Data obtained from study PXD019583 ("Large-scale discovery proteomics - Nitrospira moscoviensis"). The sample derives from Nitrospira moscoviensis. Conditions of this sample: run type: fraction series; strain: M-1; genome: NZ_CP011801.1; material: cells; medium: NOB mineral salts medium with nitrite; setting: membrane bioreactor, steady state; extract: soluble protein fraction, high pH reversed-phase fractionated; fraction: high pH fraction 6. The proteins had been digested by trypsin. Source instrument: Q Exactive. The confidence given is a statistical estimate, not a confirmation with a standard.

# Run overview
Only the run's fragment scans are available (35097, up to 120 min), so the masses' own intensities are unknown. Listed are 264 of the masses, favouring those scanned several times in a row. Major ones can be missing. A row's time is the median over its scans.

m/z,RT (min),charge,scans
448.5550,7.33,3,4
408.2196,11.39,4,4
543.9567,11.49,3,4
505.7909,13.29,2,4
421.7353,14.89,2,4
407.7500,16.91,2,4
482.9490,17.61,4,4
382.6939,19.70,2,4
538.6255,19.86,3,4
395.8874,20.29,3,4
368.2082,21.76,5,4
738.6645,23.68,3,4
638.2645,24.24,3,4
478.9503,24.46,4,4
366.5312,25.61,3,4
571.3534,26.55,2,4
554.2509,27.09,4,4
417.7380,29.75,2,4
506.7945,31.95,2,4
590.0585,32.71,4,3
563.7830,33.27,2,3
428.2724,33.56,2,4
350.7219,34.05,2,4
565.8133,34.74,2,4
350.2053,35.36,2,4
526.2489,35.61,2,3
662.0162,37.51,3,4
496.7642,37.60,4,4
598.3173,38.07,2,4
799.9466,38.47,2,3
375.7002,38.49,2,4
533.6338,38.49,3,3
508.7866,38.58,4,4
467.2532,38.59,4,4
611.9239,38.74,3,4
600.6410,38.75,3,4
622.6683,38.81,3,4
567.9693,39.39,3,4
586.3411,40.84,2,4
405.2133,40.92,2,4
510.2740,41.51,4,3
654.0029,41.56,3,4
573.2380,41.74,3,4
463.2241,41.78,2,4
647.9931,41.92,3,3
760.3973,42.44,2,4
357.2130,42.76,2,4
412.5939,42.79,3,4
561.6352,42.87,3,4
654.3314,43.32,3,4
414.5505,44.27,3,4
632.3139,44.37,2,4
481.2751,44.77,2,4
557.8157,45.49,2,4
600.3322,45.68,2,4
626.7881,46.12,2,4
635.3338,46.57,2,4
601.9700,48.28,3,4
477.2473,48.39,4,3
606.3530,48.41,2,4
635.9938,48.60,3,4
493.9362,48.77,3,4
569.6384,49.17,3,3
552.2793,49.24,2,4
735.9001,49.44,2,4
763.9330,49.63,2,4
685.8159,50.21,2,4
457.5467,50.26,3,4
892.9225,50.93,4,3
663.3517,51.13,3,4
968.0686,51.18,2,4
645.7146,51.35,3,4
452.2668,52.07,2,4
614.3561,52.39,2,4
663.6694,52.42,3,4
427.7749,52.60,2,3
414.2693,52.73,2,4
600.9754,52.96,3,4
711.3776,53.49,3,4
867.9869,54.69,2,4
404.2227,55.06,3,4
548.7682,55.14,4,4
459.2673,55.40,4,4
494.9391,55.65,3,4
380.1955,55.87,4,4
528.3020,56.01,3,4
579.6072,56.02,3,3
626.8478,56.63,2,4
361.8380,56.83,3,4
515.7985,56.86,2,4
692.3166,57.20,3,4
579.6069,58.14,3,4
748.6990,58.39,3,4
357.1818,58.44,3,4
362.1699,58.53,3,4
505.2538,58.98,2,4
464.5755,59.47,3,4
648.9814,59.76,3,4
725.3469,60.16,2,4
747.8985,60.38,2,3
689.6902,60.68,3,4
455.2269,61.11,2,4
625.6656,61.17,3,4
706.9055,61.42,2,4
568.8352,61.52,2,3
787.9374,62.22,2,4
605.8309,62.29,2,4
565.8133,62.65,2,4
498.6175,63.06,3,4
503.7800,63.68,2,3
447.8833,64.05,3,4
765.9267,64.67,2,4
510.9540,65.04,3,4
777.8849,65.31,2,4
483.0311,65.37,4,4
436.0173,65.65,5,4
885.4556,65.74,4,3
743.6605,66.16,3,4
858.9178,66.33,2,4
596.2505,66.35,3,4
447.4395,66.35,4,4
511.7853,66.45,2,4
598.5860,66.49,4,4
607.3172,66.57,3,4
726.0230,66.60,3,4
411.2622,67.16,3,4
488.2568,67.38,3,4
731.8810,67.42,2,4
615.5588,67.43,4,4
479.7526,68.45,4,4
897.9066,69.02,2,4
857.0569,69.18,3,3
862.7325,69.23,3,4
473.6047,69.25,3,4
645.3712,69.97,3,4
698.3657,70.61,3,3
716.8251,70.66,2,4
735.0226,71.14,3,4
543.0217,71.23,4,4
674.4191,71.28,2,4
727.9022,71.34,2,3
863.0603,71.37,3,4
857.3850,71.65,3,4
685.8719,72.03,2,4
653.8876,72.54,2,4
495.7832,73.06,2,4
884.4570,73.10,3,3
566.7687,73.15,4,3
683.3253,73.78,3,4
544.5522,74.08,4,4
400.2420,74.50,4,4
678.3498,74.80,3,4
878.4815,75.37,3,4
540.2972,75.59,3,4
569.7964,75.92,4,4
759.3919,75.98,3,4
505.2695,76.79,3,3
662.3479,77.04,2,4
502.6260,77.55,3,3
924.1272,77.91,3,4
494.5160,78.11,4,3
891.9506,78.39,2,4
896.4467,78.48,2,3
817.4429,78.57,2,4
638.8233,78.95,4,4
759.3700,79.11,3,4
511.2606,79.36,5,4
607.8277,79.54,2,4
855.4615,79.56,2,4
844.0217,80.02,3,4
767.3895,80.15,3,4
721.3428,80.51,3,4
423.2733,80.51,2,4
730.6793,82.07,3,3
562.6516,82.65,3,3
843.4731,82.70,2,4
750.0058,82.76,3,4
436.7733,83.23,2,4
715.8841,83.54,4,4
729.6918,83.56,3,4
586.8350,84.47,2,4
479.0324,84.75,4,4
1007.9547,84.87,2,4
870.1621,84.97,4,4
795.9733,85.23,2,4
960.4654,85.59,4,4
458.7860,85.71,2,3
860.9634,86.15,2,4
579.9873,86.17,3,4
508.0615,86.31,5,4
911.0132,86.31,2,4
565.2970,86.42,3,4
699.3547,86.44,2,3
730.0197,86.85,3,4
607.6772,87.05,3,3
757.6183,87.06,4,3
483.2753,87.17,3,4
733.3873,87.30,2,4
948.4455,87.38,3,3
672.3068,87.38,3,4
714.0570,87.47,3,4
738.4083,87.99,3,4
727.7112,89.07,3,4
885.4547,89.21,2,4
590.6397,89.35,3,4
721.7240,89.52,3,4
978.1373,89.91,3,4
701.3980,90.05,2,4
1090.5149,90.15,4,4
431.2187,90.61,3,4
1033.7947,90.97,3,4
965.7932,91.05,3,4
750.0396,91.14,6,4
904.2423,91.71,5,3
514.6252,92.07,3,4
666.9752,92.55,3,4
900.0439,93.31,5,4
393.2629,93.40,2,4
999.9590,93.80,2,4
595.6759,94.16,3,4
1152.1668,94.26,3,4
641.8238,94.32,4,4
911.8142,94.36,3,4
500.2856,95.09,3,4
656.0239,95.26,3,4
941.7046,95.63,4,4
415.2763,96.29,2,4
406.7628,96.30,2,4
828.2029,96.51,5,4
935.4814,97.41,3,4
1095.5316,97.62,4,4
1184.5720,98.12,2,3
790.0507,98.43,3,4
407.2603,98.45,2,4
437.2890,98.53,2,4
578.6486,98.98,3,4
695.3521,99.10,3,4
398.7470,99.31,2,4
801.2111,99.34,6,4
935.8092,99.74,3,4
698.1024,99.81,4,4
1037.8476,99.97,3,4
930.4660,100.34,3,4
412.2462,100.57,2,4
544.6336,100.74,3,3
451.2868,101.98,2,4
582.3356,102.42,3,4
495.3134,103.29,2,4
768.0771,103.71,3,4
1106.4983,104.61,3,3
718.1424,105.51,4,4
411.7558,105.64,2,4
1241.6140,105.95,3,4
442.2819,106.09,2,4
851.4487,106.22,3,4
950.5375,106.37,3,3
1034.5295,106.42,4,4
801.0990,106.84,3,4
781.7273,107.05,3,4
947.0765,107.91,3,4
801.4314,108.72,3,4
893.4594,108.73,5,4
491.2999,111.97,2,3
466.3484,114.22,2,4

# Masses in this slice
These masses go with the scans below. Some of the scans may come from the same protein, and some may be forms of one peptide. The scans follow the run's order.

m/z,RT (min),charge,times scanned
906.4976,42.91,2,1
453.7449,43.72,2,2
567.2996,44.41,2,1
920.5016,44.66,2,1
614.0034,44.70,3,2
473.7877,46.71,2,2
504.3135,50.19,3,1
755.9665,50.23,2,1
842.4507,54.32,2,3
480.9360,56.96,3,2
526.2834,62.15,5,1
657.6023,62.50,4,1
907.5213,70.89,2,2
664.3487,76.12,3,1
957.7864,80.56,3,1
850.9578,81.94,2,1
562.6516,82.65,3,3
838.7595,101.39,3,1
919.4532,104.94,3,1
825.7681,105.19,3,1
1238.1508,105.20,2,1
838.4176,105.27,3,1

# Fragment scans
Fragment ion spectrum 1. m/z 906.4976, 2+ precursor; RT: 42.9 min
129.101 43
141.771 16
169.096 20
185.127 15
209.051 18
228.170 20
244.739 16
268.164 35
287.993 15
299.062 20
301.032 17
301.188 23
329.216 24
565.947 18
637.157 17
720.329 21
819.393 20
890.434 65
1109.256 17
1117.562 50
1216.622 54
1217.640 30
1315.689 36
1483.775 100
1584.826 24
Best candidate: KVTPAVVNIAVTGGGEGSR (prob. 0.90)
From: Putative periplasmic serine endoprotease DegP-like (htrA, A0A0K2GGK4)
Annotation: 1483.775 y16 | 890.434 y10 | 1216.622 y13 | 1117.562 y12 | 1315.689 y14 | 268.164 internal PAV | 1584.826 y17 | 329.216 b3 | 720.329 y8 | 169.096 internal PA | 819.393 y9 | 228.170 b2 | 185.127 internal IA

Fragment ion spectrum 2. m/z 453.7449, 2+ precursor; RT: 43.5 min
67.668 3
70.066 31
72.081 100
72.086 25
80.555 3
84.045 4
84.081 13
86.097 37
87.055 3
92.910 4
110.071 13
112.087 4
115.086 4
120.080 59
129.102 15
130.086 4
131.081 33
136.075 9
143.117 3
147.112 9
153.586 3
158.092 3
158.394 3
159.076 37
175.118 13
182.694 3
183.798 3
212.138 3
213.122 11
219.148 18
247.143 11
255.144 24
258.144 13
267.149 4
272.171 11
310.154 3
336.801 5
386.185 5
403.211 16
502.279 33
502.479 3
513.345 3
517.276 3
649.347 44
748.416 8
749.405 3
Best candidate: SAVFVMPR (prob. 0.99)
From: Acyloxyacyl hydrolase (NITMOv2_0088, A0A0K2G6P9)
Annotation: 72.081 imm. V | 120.080 imm. F | 649.347 y5 | 159.076 b2 | 502.279 y4 | 131.081 a2 | 70.066 imm. P | 255.144 y2-NH3 | 219.148 internal VF-CO | 403.211 y3 | 175.118 y1 | 258.144 b3 | 272.171 y2 | 247.143 internal VF | 748.416 y6 | 386.185 y3-NH3 | 112.087 imm. R-NH3 | 158.092 y1-NH3

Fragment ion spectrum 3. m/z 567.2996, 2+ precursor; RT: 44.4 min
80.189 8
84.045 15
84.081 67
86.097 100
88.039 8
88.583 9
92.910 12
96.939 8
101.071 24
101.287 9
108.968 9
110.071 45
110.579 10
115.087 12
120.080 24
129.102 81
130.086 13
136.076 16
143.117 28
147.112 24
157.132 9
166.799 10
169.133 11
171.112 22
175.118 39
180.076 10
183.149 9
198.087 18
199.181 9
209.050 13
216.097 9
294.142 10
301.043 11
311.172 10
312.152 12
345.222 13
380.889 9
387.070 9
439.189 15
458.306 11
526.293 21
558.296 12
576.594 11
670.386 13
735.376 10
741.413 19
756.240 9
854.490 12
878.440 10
Best candidate: not identified

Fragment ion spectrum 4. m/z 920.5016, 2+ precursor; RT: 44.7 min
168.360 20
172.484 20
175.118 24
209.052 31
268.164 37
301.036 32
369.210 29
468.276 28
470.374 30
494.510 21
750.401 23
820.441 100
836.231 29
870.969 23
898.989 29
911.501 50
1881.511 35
Best candidate: VTPAVVNIAVTGGGEGSRR (prob. 0.90)
From: Putative periplasmic serine endoprotease DegP-like (htrA, A0A0K2GGK4)
Annotation: 820.441 y17^2 | 911.501 p-H2O^2 | 268.164 internal PAV | 369.210 b4 | 468.276 b5 | 175.118 y1 | 870.969 y18^2

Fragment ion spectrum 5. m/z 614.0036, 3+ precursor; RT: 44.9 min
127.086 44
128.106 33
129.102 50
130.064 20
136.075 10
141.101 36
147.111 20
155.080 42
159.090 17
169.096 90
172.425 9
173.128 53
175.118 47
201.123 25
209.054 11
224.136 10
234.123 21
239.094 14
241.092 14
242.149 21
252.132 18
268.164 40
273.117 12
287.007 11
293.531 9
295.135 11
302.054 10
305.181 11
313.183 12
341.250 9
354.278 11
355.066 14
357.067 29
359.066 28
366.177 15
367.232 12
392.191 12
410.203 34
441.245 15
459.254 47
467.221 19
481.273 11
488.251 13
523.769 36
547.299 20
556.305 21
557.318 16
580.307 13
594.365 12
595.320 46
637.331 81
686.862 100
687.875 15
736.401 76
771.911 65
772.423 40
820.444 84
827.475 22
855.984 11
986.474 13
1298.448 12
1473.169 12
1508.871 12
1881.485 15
Best candidate: VTPAVVNIAVTGGGEGSRR (prob. 0.99)
From: Putative periplasmic serine endoprotease DegP-like (htrA, A0A0K2GGK4)
Annotation: 686.862 y14^2 | 820.444 y17^2 | 637.331 y13^2 | 736.401 y15^2 | 771.911 y16^2 | 173.128 a2 | 175.118 y1 | 268.164 internal PAV | 523.769 y11^2 | 201.123 b2 | 547.299 y17^3 | 580.307 y12^2 | 488.251 y10^2 | 367.232 internal PAVV | 313.183 internal VVN | 273.117 internal TGGG | 481.273 internal PAVVN

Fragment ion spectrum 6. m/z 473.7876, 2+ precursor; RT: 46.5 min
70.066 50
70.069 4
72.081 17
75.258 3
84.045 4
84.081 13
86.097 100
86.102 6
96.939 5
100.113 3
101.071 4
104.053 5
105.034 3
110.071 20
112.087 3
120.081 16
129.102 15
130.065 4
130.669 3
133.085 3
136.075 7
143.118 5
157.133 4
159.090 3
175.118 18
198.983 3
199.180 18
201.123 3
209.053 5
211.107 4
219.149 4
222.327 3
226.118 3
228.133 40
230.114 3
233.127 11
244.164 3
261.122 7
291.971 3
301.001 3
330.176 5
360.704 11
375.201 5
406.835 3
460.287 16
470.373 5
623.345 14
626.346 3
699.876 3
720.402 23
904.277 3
Best candidate: IIPYLATR (prob. 0.70) or ILPYLATR (prob. 0.25)
Mass alone cannot separate the I and L versions.
From: Radical SAM core domain-containing protein (NITMOv2_1729, A0A0K2GBA0)
Annotation, taking the likeliest candidate: 86.097 imm. L/I | 70.066 imm. P | 720.402 y6 | 199.180 a2 | 175.118 y1 | 460.287 y4 | 623.345 y5 | 360.704 y6^2 | 233.127 internal PY-CO | 136.075 imm. Y | 261.122 internal PY | 330.176 y3-NH3 | 112.087 imm. R-NH3

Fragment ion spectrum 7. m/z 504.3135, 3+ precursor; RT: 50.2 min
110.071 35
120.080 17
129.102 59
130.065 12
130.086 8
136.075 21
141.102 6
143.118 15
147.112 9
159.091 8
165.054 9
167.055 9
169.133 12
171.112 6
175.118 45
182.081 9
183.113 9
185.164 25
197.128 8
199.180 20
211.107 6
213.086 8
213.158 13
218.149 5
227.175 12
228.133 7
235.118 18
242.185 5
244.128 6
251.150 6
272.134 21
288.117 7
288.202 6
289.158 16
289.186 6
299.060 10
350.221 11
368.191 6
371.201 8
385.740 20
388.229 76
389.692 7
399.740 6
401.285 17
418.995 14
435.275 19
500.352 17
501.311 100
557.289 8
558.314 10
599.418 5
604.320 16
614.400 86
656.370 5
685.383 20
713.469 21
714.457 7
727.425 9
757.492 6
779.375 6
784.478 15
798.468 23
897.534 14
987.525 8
Best candidate: IKKDELAVLLVNR (prob. 0.98)
From: Putative periplasmic serine endoprotease DegP-like (htrA, A0A0K2GGK4)
Annotation: 501.311 y4 | 614.400 y5 | 388.229 y3 | 175.118 y1 | 185.164 internal VL-CO | 798.468 b7 | 713.469 y6 | 272.134 y2-NH3 | 199.180 internal LL-CO | 289.158 y2 | 143.118 internal AV-CO | 897.534 b8 | 213.158 internal VL | 227.175 internal LL | 727.425 b6 | 371.201 y3-NH3 | 244.128 internal KD | 399.740 b7^2 | 171.112 internal AV | 242.185 b2
Looks chimeric with: HPGAAAVVPVKDDGTVVLIR/4 at m/z 504.29, with 235.118 b2 | 288.202 y2 | 401.285 y3 | 500.352 y4 | 599.418 y5 | 604.320 b7 | 757.492 y7

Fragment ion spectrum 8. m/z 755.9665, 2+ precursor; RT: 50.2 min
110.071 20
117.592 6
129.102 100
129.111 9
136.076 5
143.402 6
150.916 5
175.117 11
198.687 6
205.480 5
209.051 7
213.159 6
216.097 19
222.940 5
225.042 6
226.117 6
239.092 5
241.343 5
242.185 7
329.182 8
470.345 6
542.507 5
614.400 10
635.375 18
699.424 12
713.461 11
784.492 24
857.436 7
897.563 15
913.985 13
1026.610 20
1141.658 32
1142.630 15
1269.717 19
The same neutral mass as scan 7, in a different charge state and at about the same time. Recurring here: scan 7's b2, y1, y5 and y6.
Best candidate: IKKDELAVLLVNR (prob. 0.99)
From: Putative periplasmic serine endoprotease DegP-like (htrA, A0A0K2GGK4)
Annotation: 1141.658 y10 | 784.492 y7 | 1026.610 y9 | 635.375 y11^2 | 699.424 y12^2 | 175.117 y1 | 713.461 y6 | 614.400 y5 | 242.185 b2

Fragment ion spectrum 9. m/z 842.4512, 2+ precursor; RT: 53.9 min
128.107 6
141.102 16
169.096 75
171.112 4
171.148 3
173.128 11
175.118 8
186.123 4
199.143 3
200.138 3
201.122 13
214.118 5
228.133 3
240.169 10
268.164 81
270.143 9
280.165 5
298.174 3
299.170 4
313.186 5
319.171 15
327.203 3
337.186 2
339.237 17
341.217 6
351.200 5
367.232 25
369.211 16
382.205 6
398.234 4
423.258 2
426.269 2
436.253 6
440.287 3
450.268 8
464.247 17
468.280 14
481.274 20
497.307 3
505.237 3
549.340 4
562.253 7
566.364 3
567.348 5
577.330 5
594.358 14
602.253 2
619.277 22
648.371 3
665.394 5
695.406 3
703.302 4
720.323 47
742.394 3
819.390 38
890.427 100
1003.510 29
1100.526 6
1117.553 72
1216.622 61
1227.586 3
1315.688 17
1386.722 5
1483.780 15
Relative to scan 1, the neutral mass is about 128.09 Da lighter. The peaks in common include scan 1's y8, y9, y10, y12, y13, y14 and y16. Moved by the same mass: scan 1's b3 to 201.122 (b2 here).
Best candidate: VTPAVVNIAVTGGGEGSR (prob. 0.99)
From: Putative periplasmic serine endoprotease DegP-like (htrA, A0A0K2GGK4)
Annotation: 890.427 y10 | 268.164 internal PAV | 169.096 internal PA | 1117.553 y12 | 1216.622 y13 | 720.323 y8 | 819.390 y9 | 1003.510 y11 | 367.232 internal PAVV | 619.277 y7 | 481.274 internal PAVVN | 1315.688 y14 | 369.211 b4 | 141.102 internal PA-CO | 319.171 y3 | 1483.780 y16 | 594.358 internal PAVVNI | 468.280 b5 | 201.122 b2 | 173.128 a2 | 270.143 internal TPA | 450.268 b5-H2O | 175.118 y1 | 562.253 y6 | 1100.526 y12-NH3 | 341.217 a4 | 1386.722 y15 | 351.200 b4-H2O | 280.165 b3-H2O | 313.186 internal VVN | 214.118 internal VN | 567.348 b6 | 398.234 internal VNIA | 299.170 internal NIA | 549.340 b6-H2O | 703.302 y8-NH3 | 186.123 internal VN-CO | 171.112 internal AV | 742.394 y16^2 | 199.143 internal VV | 228.133 internal NI | 327.203 internal VNI | 505.237 y5 | 171.148 internal VV-CO | 298.174 b3 | 440.287 a5 | 200.138 internal NI-CO | 602.253 y7-NH3 | 426.269 internal VVNI

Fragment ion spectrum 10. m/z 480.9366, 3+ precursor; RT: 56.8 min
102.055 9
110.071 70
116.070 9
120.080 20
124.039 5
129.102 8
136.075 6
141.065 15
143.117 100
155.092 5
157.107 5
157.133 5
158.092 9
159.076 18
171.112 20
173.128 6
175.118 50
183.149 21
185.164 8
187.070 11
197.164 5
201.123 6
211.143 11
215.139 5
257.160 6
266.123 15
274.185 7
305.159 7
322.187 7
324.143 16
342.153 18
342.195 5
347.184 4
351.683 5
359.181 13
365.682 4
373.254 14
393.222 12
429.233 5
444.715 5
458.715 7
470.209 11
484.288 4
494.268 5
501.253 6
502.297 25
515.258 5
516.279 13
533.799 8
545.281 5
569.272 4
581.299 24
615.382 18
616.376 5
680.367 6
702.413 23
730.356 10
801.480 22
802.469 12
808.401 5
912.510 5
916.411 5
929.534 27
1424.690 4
Best candidate: GLGFHQVSLEVVR (prob. 0.99)
From: Biopolymer transport protein exbD (exbD, A0A0K2G8T1)
Annotation: 143.117 a2 | 110.071 imm. H | 175.118 y1 | 929.534 y8 | 502.297 y4 | 702.413 y6 | 801.480 y7 | 171.112 b2 | 120.080 imm. F | 615.382 y5 | 342.153 internal GFH | 266.123 internal HQ | 373.254 y3 | 470.209 internal GFHQ | 158.092 y1-NH3 | 102.055 imm. E | 533.799 y9^2 | 274.185 y2 | 173.128 internal SL-CO | 201.123 internal SL | 257.160 y2-NH3 | 912.510 y8-NH3 | 157.107 y1-H2O | 429.233 internal VSLE | 808.401 b8-H2O | 484.288 y4-H2O
Looks chimeric with: GEIAAHAEHLPLVSTAFR/4 at m/z 480.51, with 187.070 b2 | 322.187 y2 | 393.222 y3 | 494.268 y4 | 581.299 y5 | 680.367 y6

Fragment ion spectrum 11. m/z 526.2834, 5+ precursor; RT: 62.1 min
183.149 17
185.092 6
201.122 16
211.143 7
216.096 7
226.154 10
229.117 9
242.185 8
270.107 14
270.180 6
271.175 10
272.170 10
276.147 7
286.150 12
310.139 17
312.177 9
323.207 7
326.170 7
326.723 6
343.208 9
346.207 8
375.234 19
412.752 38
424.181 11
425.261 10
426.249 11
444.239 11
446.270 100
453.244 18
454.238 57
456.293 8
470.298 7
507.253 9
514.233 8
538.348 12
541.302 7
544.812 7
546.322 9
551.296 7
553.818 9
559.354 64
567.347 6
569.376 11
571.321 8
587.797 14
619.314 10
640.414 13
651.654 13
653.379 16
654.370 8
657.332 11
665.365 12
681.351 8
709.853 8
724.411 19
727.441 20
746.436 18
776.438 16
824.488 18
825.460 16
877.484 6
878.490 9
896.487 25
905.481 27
Best candidate: REPAPPKEPGDMIKPPDNVLASLR (prob. 0.99)
From: Putative periplasmic serine endoprotease DegP-like (htrA, A0A0K2GGK4)
Annotation: 446.270 y4 | 559.354 y5 | 454.238 b4 | 905.481 b8 | 375.234 y3 | 453.244 b8^2 | 310.139 internal PPD | 653.379 y12-NH3^2 | 776.438 b7 | 201.122 internal SL | 270.107 internal PGD | 587.797 b11^2 | 640.414 y6-H2O | 286.150 b2 | 424.181 internal PPDN | 657.332 b18^3 | 444.239 b8-H2O^2 | 619.314 b17^3 | 226.154 internal PK | 271.175 y2-NH3 | 709.853 b13^2 | 242.185 internal IK | 514.233 internal PGDMI | 323.207 internal PPK | 541.302 y10^2 | 551.296 b5 | 276.147 b5^2 | 877.484 a8
Looks chimeric with: LDPSALLAPR/2 at m/z 526.81, with 229.117 b2 | 272.170 y2 | 326.170 b3 | 343.208 y3 | 456.293 y4 | 569.376 y5 | 727.441 y7 | 878.490 b9

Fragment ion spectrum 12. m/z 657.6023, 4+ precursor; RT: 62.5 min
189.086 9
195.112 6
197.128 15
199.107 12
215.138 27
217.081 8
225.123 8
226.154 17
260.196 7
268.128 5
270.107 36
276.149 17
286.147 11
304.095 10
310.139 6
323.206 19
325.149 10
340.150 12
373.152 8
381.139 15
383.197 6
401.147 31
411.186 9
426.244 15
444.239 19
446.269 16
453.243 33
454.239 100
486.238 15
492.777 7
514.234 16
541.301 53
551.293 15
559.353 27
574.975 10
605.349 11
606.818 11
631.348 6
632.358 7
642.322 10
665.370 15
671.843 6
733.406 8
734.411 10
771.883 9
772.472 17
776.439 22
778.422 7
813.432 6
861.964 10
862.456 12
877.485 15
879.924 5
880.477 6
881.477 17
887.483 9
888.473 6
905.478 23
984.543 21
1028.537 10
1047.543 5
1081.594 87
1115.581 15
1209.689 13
Same neutral mass as scan 11, at another charge and at about the same time. The peaks in common include scan 11's b5, b5^2, b7, b8, b8^2, y4, y5 and y10^2.
Best candidate: REPAPPKEPGDMIKPPDNVLASLR (prob. 0.99)
From: Putative periplasmic serine endoprotease DegP-like (htrA, A0A0K2GGK4)
Annotation: 454.239 b4 | 1081.594 y10 | 541.301 y10^2 | 270.107 internal PGD | 453.243 b8^2 | 401.147 internal PGDM | 559.353 y5 | 905.478 b8 | 776.439 b7 | 984.543 y9 | 323.206 internal PPK | 444.239 b8-H2O^2 | 276.149 b5^2 | 226.154 internal PK | 514.234 internal PGDMI | 446.269 y4 | 426.244 a4 | 551.293 b5 | 877.485 a8 | 1209.689 y11 | 286.147 b2 | 605.349 y11^2 | 574.975 y16^3 | 304.095 internal GDM | 861.964 y16^2 | 642.322 internal PGDMIK | 887.483 y8 | 492.777 y9^2 | 310.139 internal PPD | 813.432 y15^2 | 195.112 internal PP

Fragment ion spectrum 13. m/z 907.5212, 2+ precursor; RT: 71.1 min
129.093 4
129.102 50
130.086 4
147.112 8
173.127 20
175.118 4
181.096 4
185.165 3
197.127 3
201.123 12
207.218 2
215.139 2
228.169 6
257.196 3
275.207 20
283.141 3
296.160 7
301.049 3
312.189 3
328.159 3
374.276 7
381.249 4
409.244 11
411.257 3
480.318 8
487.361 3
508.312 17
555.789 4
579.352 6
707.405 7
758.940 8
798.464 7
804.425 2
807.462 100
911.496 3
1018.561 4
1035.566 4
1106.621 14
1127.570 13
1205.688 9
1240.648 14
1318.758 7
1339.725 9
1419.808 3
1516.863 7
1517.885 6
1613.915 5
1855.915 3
Best candidate: TVPPTLVAQGFSEIVKK (prob. 0.99)
From: Putative periplasmic serine endoprotease DegP-like (htrA, A0A0K2GGK4)
Annotation: 807.462 y15^2 | 129.102 y1-H2O | 275.207 y2 | 173.127 a2 | 508.312 internal PPTLV | 1106.621 y10 | 201.123 b2 | 409.244 internal PPTL | 1205.688 y11 | 147.112 y1 | 758.940 y14^2 | 296.160 internal PPT | 1318.758 y12 | 798.464 y15-H2O^2 | 374.276 y3 | 1516.863 y14 | 228.169 internal VK | 1613.915 y15 | 1018.561 y9-NH3 | 1035.566 y9 | 130.086 y1-NH3 | 487.361 y4 | 411.257 internal PTLV | 197.127 internal VP | 312.189 internal PTL | 1419.808 y13 | 257.196 y2-H2O | 215.139 internal TL

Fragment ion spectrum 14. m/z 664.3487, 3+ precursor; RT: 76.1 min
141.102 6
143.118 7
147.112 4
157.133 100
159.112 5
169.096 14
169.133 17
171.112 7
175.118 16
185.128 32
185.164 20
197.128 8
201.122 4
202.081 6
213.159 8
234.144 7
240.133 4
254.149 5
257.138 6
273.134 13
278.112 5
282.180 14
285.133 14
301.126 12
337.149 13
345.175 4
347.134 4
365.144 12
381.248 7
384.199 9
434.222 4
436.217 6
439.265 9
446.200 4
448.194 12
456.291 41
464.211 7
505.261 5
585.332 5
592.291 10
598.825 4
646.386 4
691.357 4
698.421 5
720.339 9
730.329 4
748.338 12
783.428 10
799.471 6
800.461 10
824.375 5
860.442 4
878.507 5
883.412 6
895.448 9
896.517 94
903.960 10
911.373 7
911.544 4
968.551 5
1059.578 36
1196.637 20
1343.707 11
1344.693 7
Best candidate: ALSGGYVFHYPTLEPALR (prob. 0.99)
From: Epimerase family protein YfcH (NITMOv2_0139, A0A0K2G6U5)
Annotation: 157.133 a2 | 896.517 y8 | 456.291 y4 | 1059.578 y9 | 185.128 b2 | 1196.637 y10 | 175.118 y1 | 285.133 internal FH | 169.096 internal PA | 282.180 internal PAL | 273.134 internal HY-CO | 365.144 internal SGGY | 301.126 internal HY | 448.194 internal FHY | 1343.707 y11 | 903.960 y16^2 | 895.448 y16-NH3^2 | 384.199 internal VFH | 439.265 y4-NH3 | 141.102 internal PA-CO | 799.471 y7 | 202.081 internal SGG | 257.138 internal FH-CO | 254.149 b3-H2O | 278.112 internal GGY | 585.332 y5 | 878.507 y8-H2O | 698.421 y6 | 201.122 internal LS | 598.825 y10^2 | 860.442 y15^2

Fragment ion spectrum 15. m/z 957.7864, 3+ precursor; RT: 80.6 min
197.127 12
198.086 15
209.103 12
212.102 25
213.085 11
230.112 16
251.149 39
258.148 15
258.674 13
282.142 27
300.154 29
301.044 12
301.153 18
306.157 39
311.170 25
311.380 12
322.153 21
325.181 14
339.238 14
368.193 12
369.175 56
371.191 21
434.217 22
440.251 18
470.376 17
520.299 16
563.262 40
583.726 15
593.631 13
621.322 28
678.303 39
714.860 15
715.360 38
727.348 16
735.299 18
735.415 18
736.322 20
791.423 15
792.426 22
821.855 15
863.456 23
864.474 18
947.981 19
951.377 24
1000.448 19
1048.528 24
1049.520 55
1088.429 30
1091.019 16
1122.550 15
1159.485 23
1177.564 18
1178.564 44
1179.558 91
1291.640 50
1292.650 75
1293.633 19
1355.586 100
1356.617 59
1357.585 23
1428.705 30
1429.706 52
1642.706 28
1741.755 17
Best candidate: QTVGVSDSVSGLVTWPVAHSEGDEGMAR (prob. 0.90)
From: Radical SAM core domain-containing protein (NITMOv2_1729, A0A0K2GBA0)
Annotation: 1355.586 y13 | 369.175 b4-NH3 | 1049.520 y20^2 | 563.262 y5 | 678.303 y13^2 | 1088.429 y10 | 1642.706 y15 | 311.170 b3-H2O | 212.102 b2-H2O | 951.377 y9 | 1159.485 y11 | 434.217 y4 | 1000.448 b11-NH3 | 735.299 y7 | 1741.755 y16 | 230.112 b2 | 821.855 y15^2 | 368.193 b4-H2O | 209.103 y4-NH3^2 | 213.085 b2-NH3

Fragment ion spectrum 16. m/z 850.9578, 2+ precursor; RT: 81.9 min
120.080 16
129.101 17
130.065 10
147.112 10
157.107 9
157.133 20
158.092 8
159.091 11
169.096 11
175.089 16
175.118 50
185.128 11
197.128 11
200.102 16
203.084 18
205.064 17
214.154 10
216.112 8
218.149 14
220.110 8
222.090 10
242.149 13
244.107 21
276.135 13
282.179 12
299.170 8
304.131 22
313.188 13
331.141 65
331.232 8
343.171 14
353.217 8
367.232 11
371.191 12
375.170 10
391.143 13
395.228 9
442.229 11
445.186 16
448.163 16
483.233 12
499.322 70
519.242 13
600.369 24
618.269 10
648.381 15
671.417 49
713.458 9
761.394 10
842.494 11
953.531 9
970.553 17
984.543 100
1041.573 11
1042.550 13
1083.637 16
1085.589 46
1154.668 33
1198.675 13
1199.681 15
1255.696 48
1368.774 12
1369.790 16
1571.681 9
Best candidate: GWM(ox)GVAIQEITPALAK (prob. 0.90)
From: Putative periplasmic serine endoprotease DegP-like (htrA, A0A0K2GGK4)
Annotation: 499.322 y5 | 1154.668 y11 | 600.369 y6 | 304.131 internal M(ox)GV | 244.107 b2 | 970.553 y9 | 129.101 y1-H2O | 1083.637 y10 | 448.163 b4 | 218.149 y2 | 313.188 internal AIQ | 391.143 b3 | 282.179 internal PAL | 371.191 internal IQE | 483.233 b5-CH4SO | 159.091 imm. W | 842.494 y8 | 442.229 internal AIQE | 147.112 y1 | 618.269 b6 | 375.170 internal M(ox)GVA | 713.458 y7 | 953.531 y9-NH3 | 331.232 y3 | 216.112 a2 | 353.217 internal PALA
Looks chimeric with: MAQLGLTPTDIANVVR/2 at m/z 849.96, with 175.118 y1 | 203.084 b2 | 331.141 b3 | 671.417 y6 | 984.543 y9 | 1085.589 y10 | 1198.675 y11 | 1255.696 y12 | 1368.774 y13

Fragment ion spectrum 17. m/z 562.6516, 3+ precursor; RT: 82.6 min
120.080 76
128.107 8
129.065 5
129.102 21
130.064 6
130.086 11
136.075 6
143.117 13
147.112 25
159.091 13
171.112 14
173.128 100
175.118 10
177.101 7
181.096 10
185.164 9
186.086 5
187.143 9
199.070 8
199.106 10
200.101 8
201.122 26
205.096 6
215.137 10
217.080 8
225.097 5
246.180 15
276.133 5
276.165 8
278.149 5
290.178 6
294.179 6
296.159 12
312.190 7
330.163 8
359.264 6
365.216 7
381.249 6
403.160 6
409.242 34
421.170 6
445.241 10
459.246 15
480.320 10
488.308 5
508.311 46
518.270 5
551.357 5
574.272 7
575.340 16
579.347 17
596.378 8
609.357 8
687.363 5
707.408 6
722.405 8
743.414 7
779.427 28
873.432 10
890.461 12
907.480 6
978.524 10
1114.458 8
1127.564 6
Against scan 13, the neutral mass is about 128.09 Da lighter. The peaks in common include that scan's b2 and y1. Shifted by that mass, divided by the ion's charge: that scan's y3 to 246.180 (y2 here), y4 to 359.264 (y3 here), y9 to 907.480 (y8 here), y10 to 978.524 (y9 here), y15^2 to 743.414 (y14^2 here).
Best candidate: TVPPTLVAQGFSEIVK (prob. 0.99)
From: Putative periplasmic serine endoprotease DegP-like (htrA, A0A0K2GGK4)
Annotation: 173.128 a2 | 120.080 imm. F | 508.311 internal PPTLV | 409.242 internal PPTL | 779.427 y7 | 201.122 b2 | 147.112 y1 | 129.102 y1-H2O | 579.347 internal PPTLVA | 575.340 y5 | 246.180 y2 | 171.112 internal VA | 143.117 internal VA-CO | 890.461 y8-NH3 | 296.159 internal PPT | 130.086 y1-NH3 | 215.137 internal TL | 978.524 y9 | 181.096 internal PT-H2O | 445.241 y8-H2O^2 | 199.106 internal PT | 187.143 internal TL-CO | 722.405 y6 | 330.163 internal SEI | 199.070 internal SE-H2O | 217.080 internal SE | 200.101 internal AQ | 609.357 b6 | 177.101 internal GF-CO | 743.414 y14^2 | 312.190 internal PTL | 359.264 y3 | 421.170 internal GFSE | 294.179 internal VPP | 205.096 internal GF | 907.480 y8 | 488.308 y4 | 278.149 internal PPT-H2O | 186.086 internal QG

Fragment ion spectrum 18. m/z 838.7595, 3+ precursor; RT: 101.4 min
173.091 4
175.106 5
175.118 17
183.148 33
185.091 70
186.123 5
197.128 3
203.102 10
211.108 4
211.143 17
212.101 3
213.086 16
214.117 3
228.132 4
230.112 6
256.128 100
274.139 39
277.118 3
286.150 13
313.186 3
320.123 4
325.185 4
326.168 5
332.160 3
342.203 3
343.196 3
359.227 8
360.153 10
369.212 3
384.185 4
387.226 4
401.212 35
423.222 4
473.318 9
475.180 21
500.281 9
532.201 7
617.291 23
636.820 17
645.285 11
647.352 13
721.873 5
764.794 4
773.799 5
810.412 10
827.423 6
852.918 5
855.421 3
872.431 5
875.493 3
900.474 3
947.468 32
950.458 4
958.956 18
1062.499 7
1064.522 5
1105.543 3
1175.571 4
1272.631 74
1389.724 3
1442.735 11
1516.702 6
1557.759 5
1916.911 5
Best candidate: TTALPLPDFDGLPLDHYFVPER with an M+1 precursor (prob. 0.99)
From: Radical SAM core domain-containing protein (NITMOv2_1729, A0A0K2GBA0)
Annotation: 256.128 b3-H2O | 1272.631 y10 | 185.091 b2-H2O | 274.139 b3 | 401.212 y3 | 183.148 internal LP-CO | 947.468 y7 | 475.180 internal PDFD | 958.956 y16^2 | 636.820 y10^2 | 211.143 internal LP | 175.118 y1 | 213.086 internal PD | 647.352 y5 | 286.150 y2-H2O | 1442.735 y12 | 645.285 internal PDFDGL | 810.412 y6 | 203.102 b2 | 360.153 internal PDF | 500.281 y4 | 359.227 a4 | 532.201 internal PDFDG | 1062.499 y8 | 1916.911 y16 | 852.918 y14^2 | 721.873 y12^2 | 1557.759 y13 | 326.168 internal LPD | 175.106 a2 | 384.185 y3-NH3 | 320.123 internal FDG | 387.226 b4 | 173.091 internal TA | 423.222 internal PLPD | 1175.571 y9 | 369.212 b4-H2O | 197.128 internal VP

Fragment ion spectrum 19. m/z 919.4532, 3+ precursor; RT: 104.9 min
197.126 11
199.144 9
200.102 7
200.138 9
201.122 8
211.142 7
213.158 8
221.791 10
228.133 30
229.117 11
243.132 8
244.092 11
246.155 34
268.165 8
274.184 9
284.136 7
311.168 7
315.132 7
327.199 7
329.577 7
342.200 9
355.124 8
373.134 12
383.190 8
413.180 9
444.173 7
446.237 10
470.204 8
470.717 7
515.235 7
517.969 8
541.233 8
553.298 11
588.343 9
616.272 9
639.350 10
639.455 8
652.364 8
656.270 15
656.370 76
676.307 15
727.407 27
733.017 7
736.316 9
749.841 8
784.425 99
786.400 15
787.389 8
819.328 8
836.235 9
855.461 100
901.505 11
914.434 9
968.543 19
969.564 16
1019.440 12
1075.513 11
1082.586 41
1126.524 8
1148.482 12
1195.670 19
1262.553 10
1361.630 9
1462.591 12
Best candidate: DAGPWEYSLEGADAVINLAGAPIAEAR (prob. 0.99)
From: Epimerase family protein YfcH (NITMOv2_0139, A0A0K2G6U5)
Annotation: 855.461 y9 | 784.425 y8 | 656.370 y6 | 1082.586 y11 | 246.155 y2 | 228.133 internal IN | 727.407 y7 | 1195.670 y12 | 968.543 y10 | 656.270 b6 | 1148.482 b10 | 373.134 internal EGAD | 1019.440 b9 | 1462.591 b14 | 244.092 b3 | 639.350 y6-NH3 | 446.237 y4 | 200.138 internal IN-CO | 413.180 internal PWE | 213.158 internal VI | 819.328 b7 | 243.132 internal LE | 201.122 internal SL | 284.136 internal PW | 327.199 internal VIN | 211.142 internal PI | 200.102 internal AGA

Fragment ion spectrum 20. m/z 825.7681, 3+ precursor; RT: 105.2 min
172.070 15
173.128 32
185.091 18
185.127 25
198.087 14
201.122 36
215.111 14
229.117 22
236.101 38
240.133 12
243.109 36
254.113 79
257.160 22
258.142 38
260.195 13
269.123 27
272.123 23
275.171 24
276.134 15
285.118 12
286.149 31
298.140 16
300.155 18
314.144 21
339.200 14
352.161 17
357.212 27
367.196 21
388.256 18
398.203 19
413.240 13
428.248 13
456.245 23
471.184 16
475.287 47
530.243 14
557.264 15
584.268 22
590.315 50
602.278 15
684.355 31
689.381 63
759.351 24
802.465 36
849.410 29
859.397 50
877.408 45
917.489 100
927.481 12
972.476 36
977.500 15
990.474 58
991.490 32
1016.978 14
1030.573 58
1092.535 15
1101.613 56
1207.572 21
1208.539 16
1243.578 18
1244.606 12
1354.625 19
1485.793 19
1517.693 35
Best candidate: TGGSEGIGFAIPSSIALDIVDSLQK (prob. 0.99)
From: Putative periplasmic serine endoprotease DegP-like (htrA, A0A0K2GGK4)
Annotation: 917.489 y8 | 254.113 internal PSS-H2O | 689.381 y6 | 1030.573 y9 | 990.474 b11 | 1101.613 y10 | 590.315 y5 | 859.397 b10-H2O | 475.287 y4 | 877.408 b10 | 258.142 y2-NH3 | 201.122 internal SI | 972.476 b11-H2O | 802.465 y7 | 173.128 internal SI-CO | 185.127 internal AI | 275.171 y2 | 272.123 internal PSS | 456.245 internal PSSIA | 257.160 y2-H2O | 584.268 b7-H2O | 229.117 internal LD | 1485.793 y14 | 388.256 y3 | 185.091 internal PS | 1243.578 b14-H2O | 300.155 internal EGI | 471.184 b6-H2O | 602.278 b7 | 276.134 internal GFA | 198.087 b3-H2O | 413.240 internal IALD | 285.118 b4-H2O
Looks chimeric with: AGGGAMNSLTVYFDDKTNMDQLK/3 at m/z 826.05, with 243.109 b4 | 260.195 y2 | 314.144 b5 | 849.410 y7 | 1092.535 y9 | 1354.625 y11 | 1517.693 y12

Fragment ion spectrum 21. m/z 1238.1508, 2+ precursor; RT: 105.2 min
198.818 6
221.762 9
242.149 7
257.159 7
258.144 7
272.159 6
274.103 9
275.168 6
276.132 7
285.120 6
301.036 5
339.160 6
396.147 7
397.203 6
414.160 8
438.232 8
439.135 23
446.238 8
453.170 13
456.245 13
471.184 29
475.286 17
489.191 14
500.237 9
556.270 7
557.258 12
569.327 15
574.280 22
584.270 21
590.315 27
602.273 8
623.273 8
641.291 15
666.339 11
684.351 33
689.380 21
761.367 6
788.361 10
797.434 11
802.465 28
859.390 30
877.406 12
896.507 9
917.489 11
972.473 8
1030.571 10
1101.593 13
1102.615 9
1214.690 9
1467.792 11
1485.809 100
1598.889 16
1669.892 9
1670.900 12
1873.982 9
The same neutral mass as scan 20, at another charge and at about the same time. Shared peaks include that scan's y2, y4, y5, y6, y7, y8, y9 and y14.
Best candidate: TGGSEGIGFAIPSSIALDIVDSLQK (prob. 0.99)
From: Putative periplasmic serine endoprotease DegP-like (htrA, A0A0K2GGK4)
Annotation: 1485.809 y14 | 859.390 b10-H2O | 471.184 b6-H2O | 802.465 y7 | 590.315 y5 | 574.280 a7 | 689.380 y6 | 584.270 b7-H2O | 475.286 y4 | 1598.889 y15 | 569.327 internal PSSIAL | 641.291 b8-H2O | 489.191 b6 | 456.245 internal PSSIA | 877.406 b10 | 1467.792 y14-H2O | 917.489 y8 | 788.361 b9-H2O | 1030.571 y9 | 1214.690 y11 | 274.103 internal GSE | 602.273 b7 | 972.473 b11-H2O | 414.160 b5-H2O | 276.132 internal GFA | 242.149 internal LQ | 258.144 y2-NH3 | 257.159 y2-H2O | 275.168 y2 | 285.120 b4-H2O | 272.159 internal SIA

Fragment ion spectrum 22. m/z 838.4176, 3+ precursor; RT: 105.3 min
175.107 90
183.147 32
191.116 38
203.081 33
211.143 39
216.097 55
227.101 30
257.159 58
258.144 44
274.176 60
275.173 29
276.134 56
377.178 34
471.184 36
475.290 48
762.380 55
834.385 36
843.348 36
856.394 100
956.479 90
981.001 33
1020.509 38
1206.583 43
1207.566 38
Best candidate: TGGSEGIGFAIPSSIALDIVDSLQK + a calcium ion in place of two protons (+37.947 Da) (site open) (prob. 0.40) or something unlisted (prob. 0.60)
From: Putative periplasmic serine endoprotease DegP-like (htrA, A0A0K2GGK4), if the peptide is right
Annotation: 956.479 y18^2 | 257.159 y2-H2O | 276.134 internal GFA | 762.380 y14^2 | 216.097 b3 | 475.290 y4 | 258.144 y2-NH3 | 1206.583 y24^2 | 471.184 b6-H2O | 275.173 y2

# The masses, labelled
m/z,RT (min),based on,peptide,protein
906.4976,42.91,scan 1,KVTPAVVNIAVTGGGEGSR,htrA
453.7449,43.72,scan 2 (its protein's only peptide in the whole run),SAVFVMPR,Acyloxyacyl hydrolase (A0A0K2G6P9) (rests on one peptide)
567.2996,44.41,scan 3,unlabelled,-
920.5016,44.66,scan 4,VTPAVVNIAVTGGGEGSRR,htrA
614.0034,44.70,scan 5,VTPAVVNIAVTGGGEGSRR,htrA
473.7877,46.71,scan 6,IIPYLATR (I or L uncertain),Radical SAM core domain-containing protein (A0A0K2GBA0)
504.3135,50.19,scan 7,IKKDELAVLLVNR,htrA
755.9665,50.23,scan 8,IKKDELAVLLVNR,htrA
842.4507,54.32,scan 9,VTPAVVNIAVTGGGEGSR,htrA
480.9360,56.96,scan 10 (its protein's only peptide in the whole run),GLGFHQVSLEVVR,exbD (rests on one peptide)
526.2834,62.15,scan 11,REPAPPKEPGDMIKPPDNVLASLR,htrA
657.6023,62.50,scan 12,REPAPPKEPGDMIKPPDNVLASLR,htrA
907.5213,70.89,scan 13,TVPPTLVAQGFSEIVKK,htrA
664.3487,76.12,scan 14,ALSGGYVFHYPTLEPALR,Epimerase family protein YfcH (A0A0K2G6U5)
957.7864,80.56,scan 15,QTVGVSDSVSGLVTWPVAHSEGDEGMAR,Radical SAM core domain-containing protein (A0A0K2GBA0)
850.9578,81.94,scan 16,GWM(ox)GVAIQEITPALAK,htrA
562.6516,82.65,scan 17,TVPPTLVAQGFSEIVK,htrA
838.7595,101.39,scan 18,TTALPLPDFDGLPLDHYFVPER with an M+1 precursor,Radical SAM core domain-containing protein (A0A0K2GBA0)
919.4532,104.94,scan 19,DAGPWEYSLEGADAVINLAGAPIAEAR,Epimerase family protein YfcH (A0A0K2G6U5)
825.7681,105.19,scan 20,TGGSEGIGFAIPSSIALDIVDSLQK,htrA
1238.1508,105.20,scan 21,TGGSEGIGFAIPSSIALDIVDSLQK,htrA
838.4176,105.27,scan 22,"TGGSEGIGFAIPSSIALDIVDSLQK, carrying a calcium ion in place of two protons (+37.947 Da) at an undetermined site (only a guess)","htrA, if the peptide is right"

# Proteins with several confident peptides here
- Scans 1, 4, 5, 7, 8, 9, 11, 12, 13, 16, 17, 20 and 21: 9 peptides of Putative periplasmic serine endoprotease DegP-like (htrA, A0A0K2GGK4). These scans cover residues 35-70, 258-282, 289-304, 393-416 and 480-492 of its 504 residues. Scan 22 may belong here too.
- Scans 6, 15 and 18: 3 peptides of Radical SAM core domain-containing protein (NITMOv2_1729, A0A0K2GBA0). These scans cover residues 321-350 and 616-643 of its 650 residues.
- Scans 14 and 19: 2 peptides of Epimerase family protein YfcH (NITMOv2_0139, A0A0K2G6U5). These scans cover residues 54-80 and 282-299 of its 309 residues.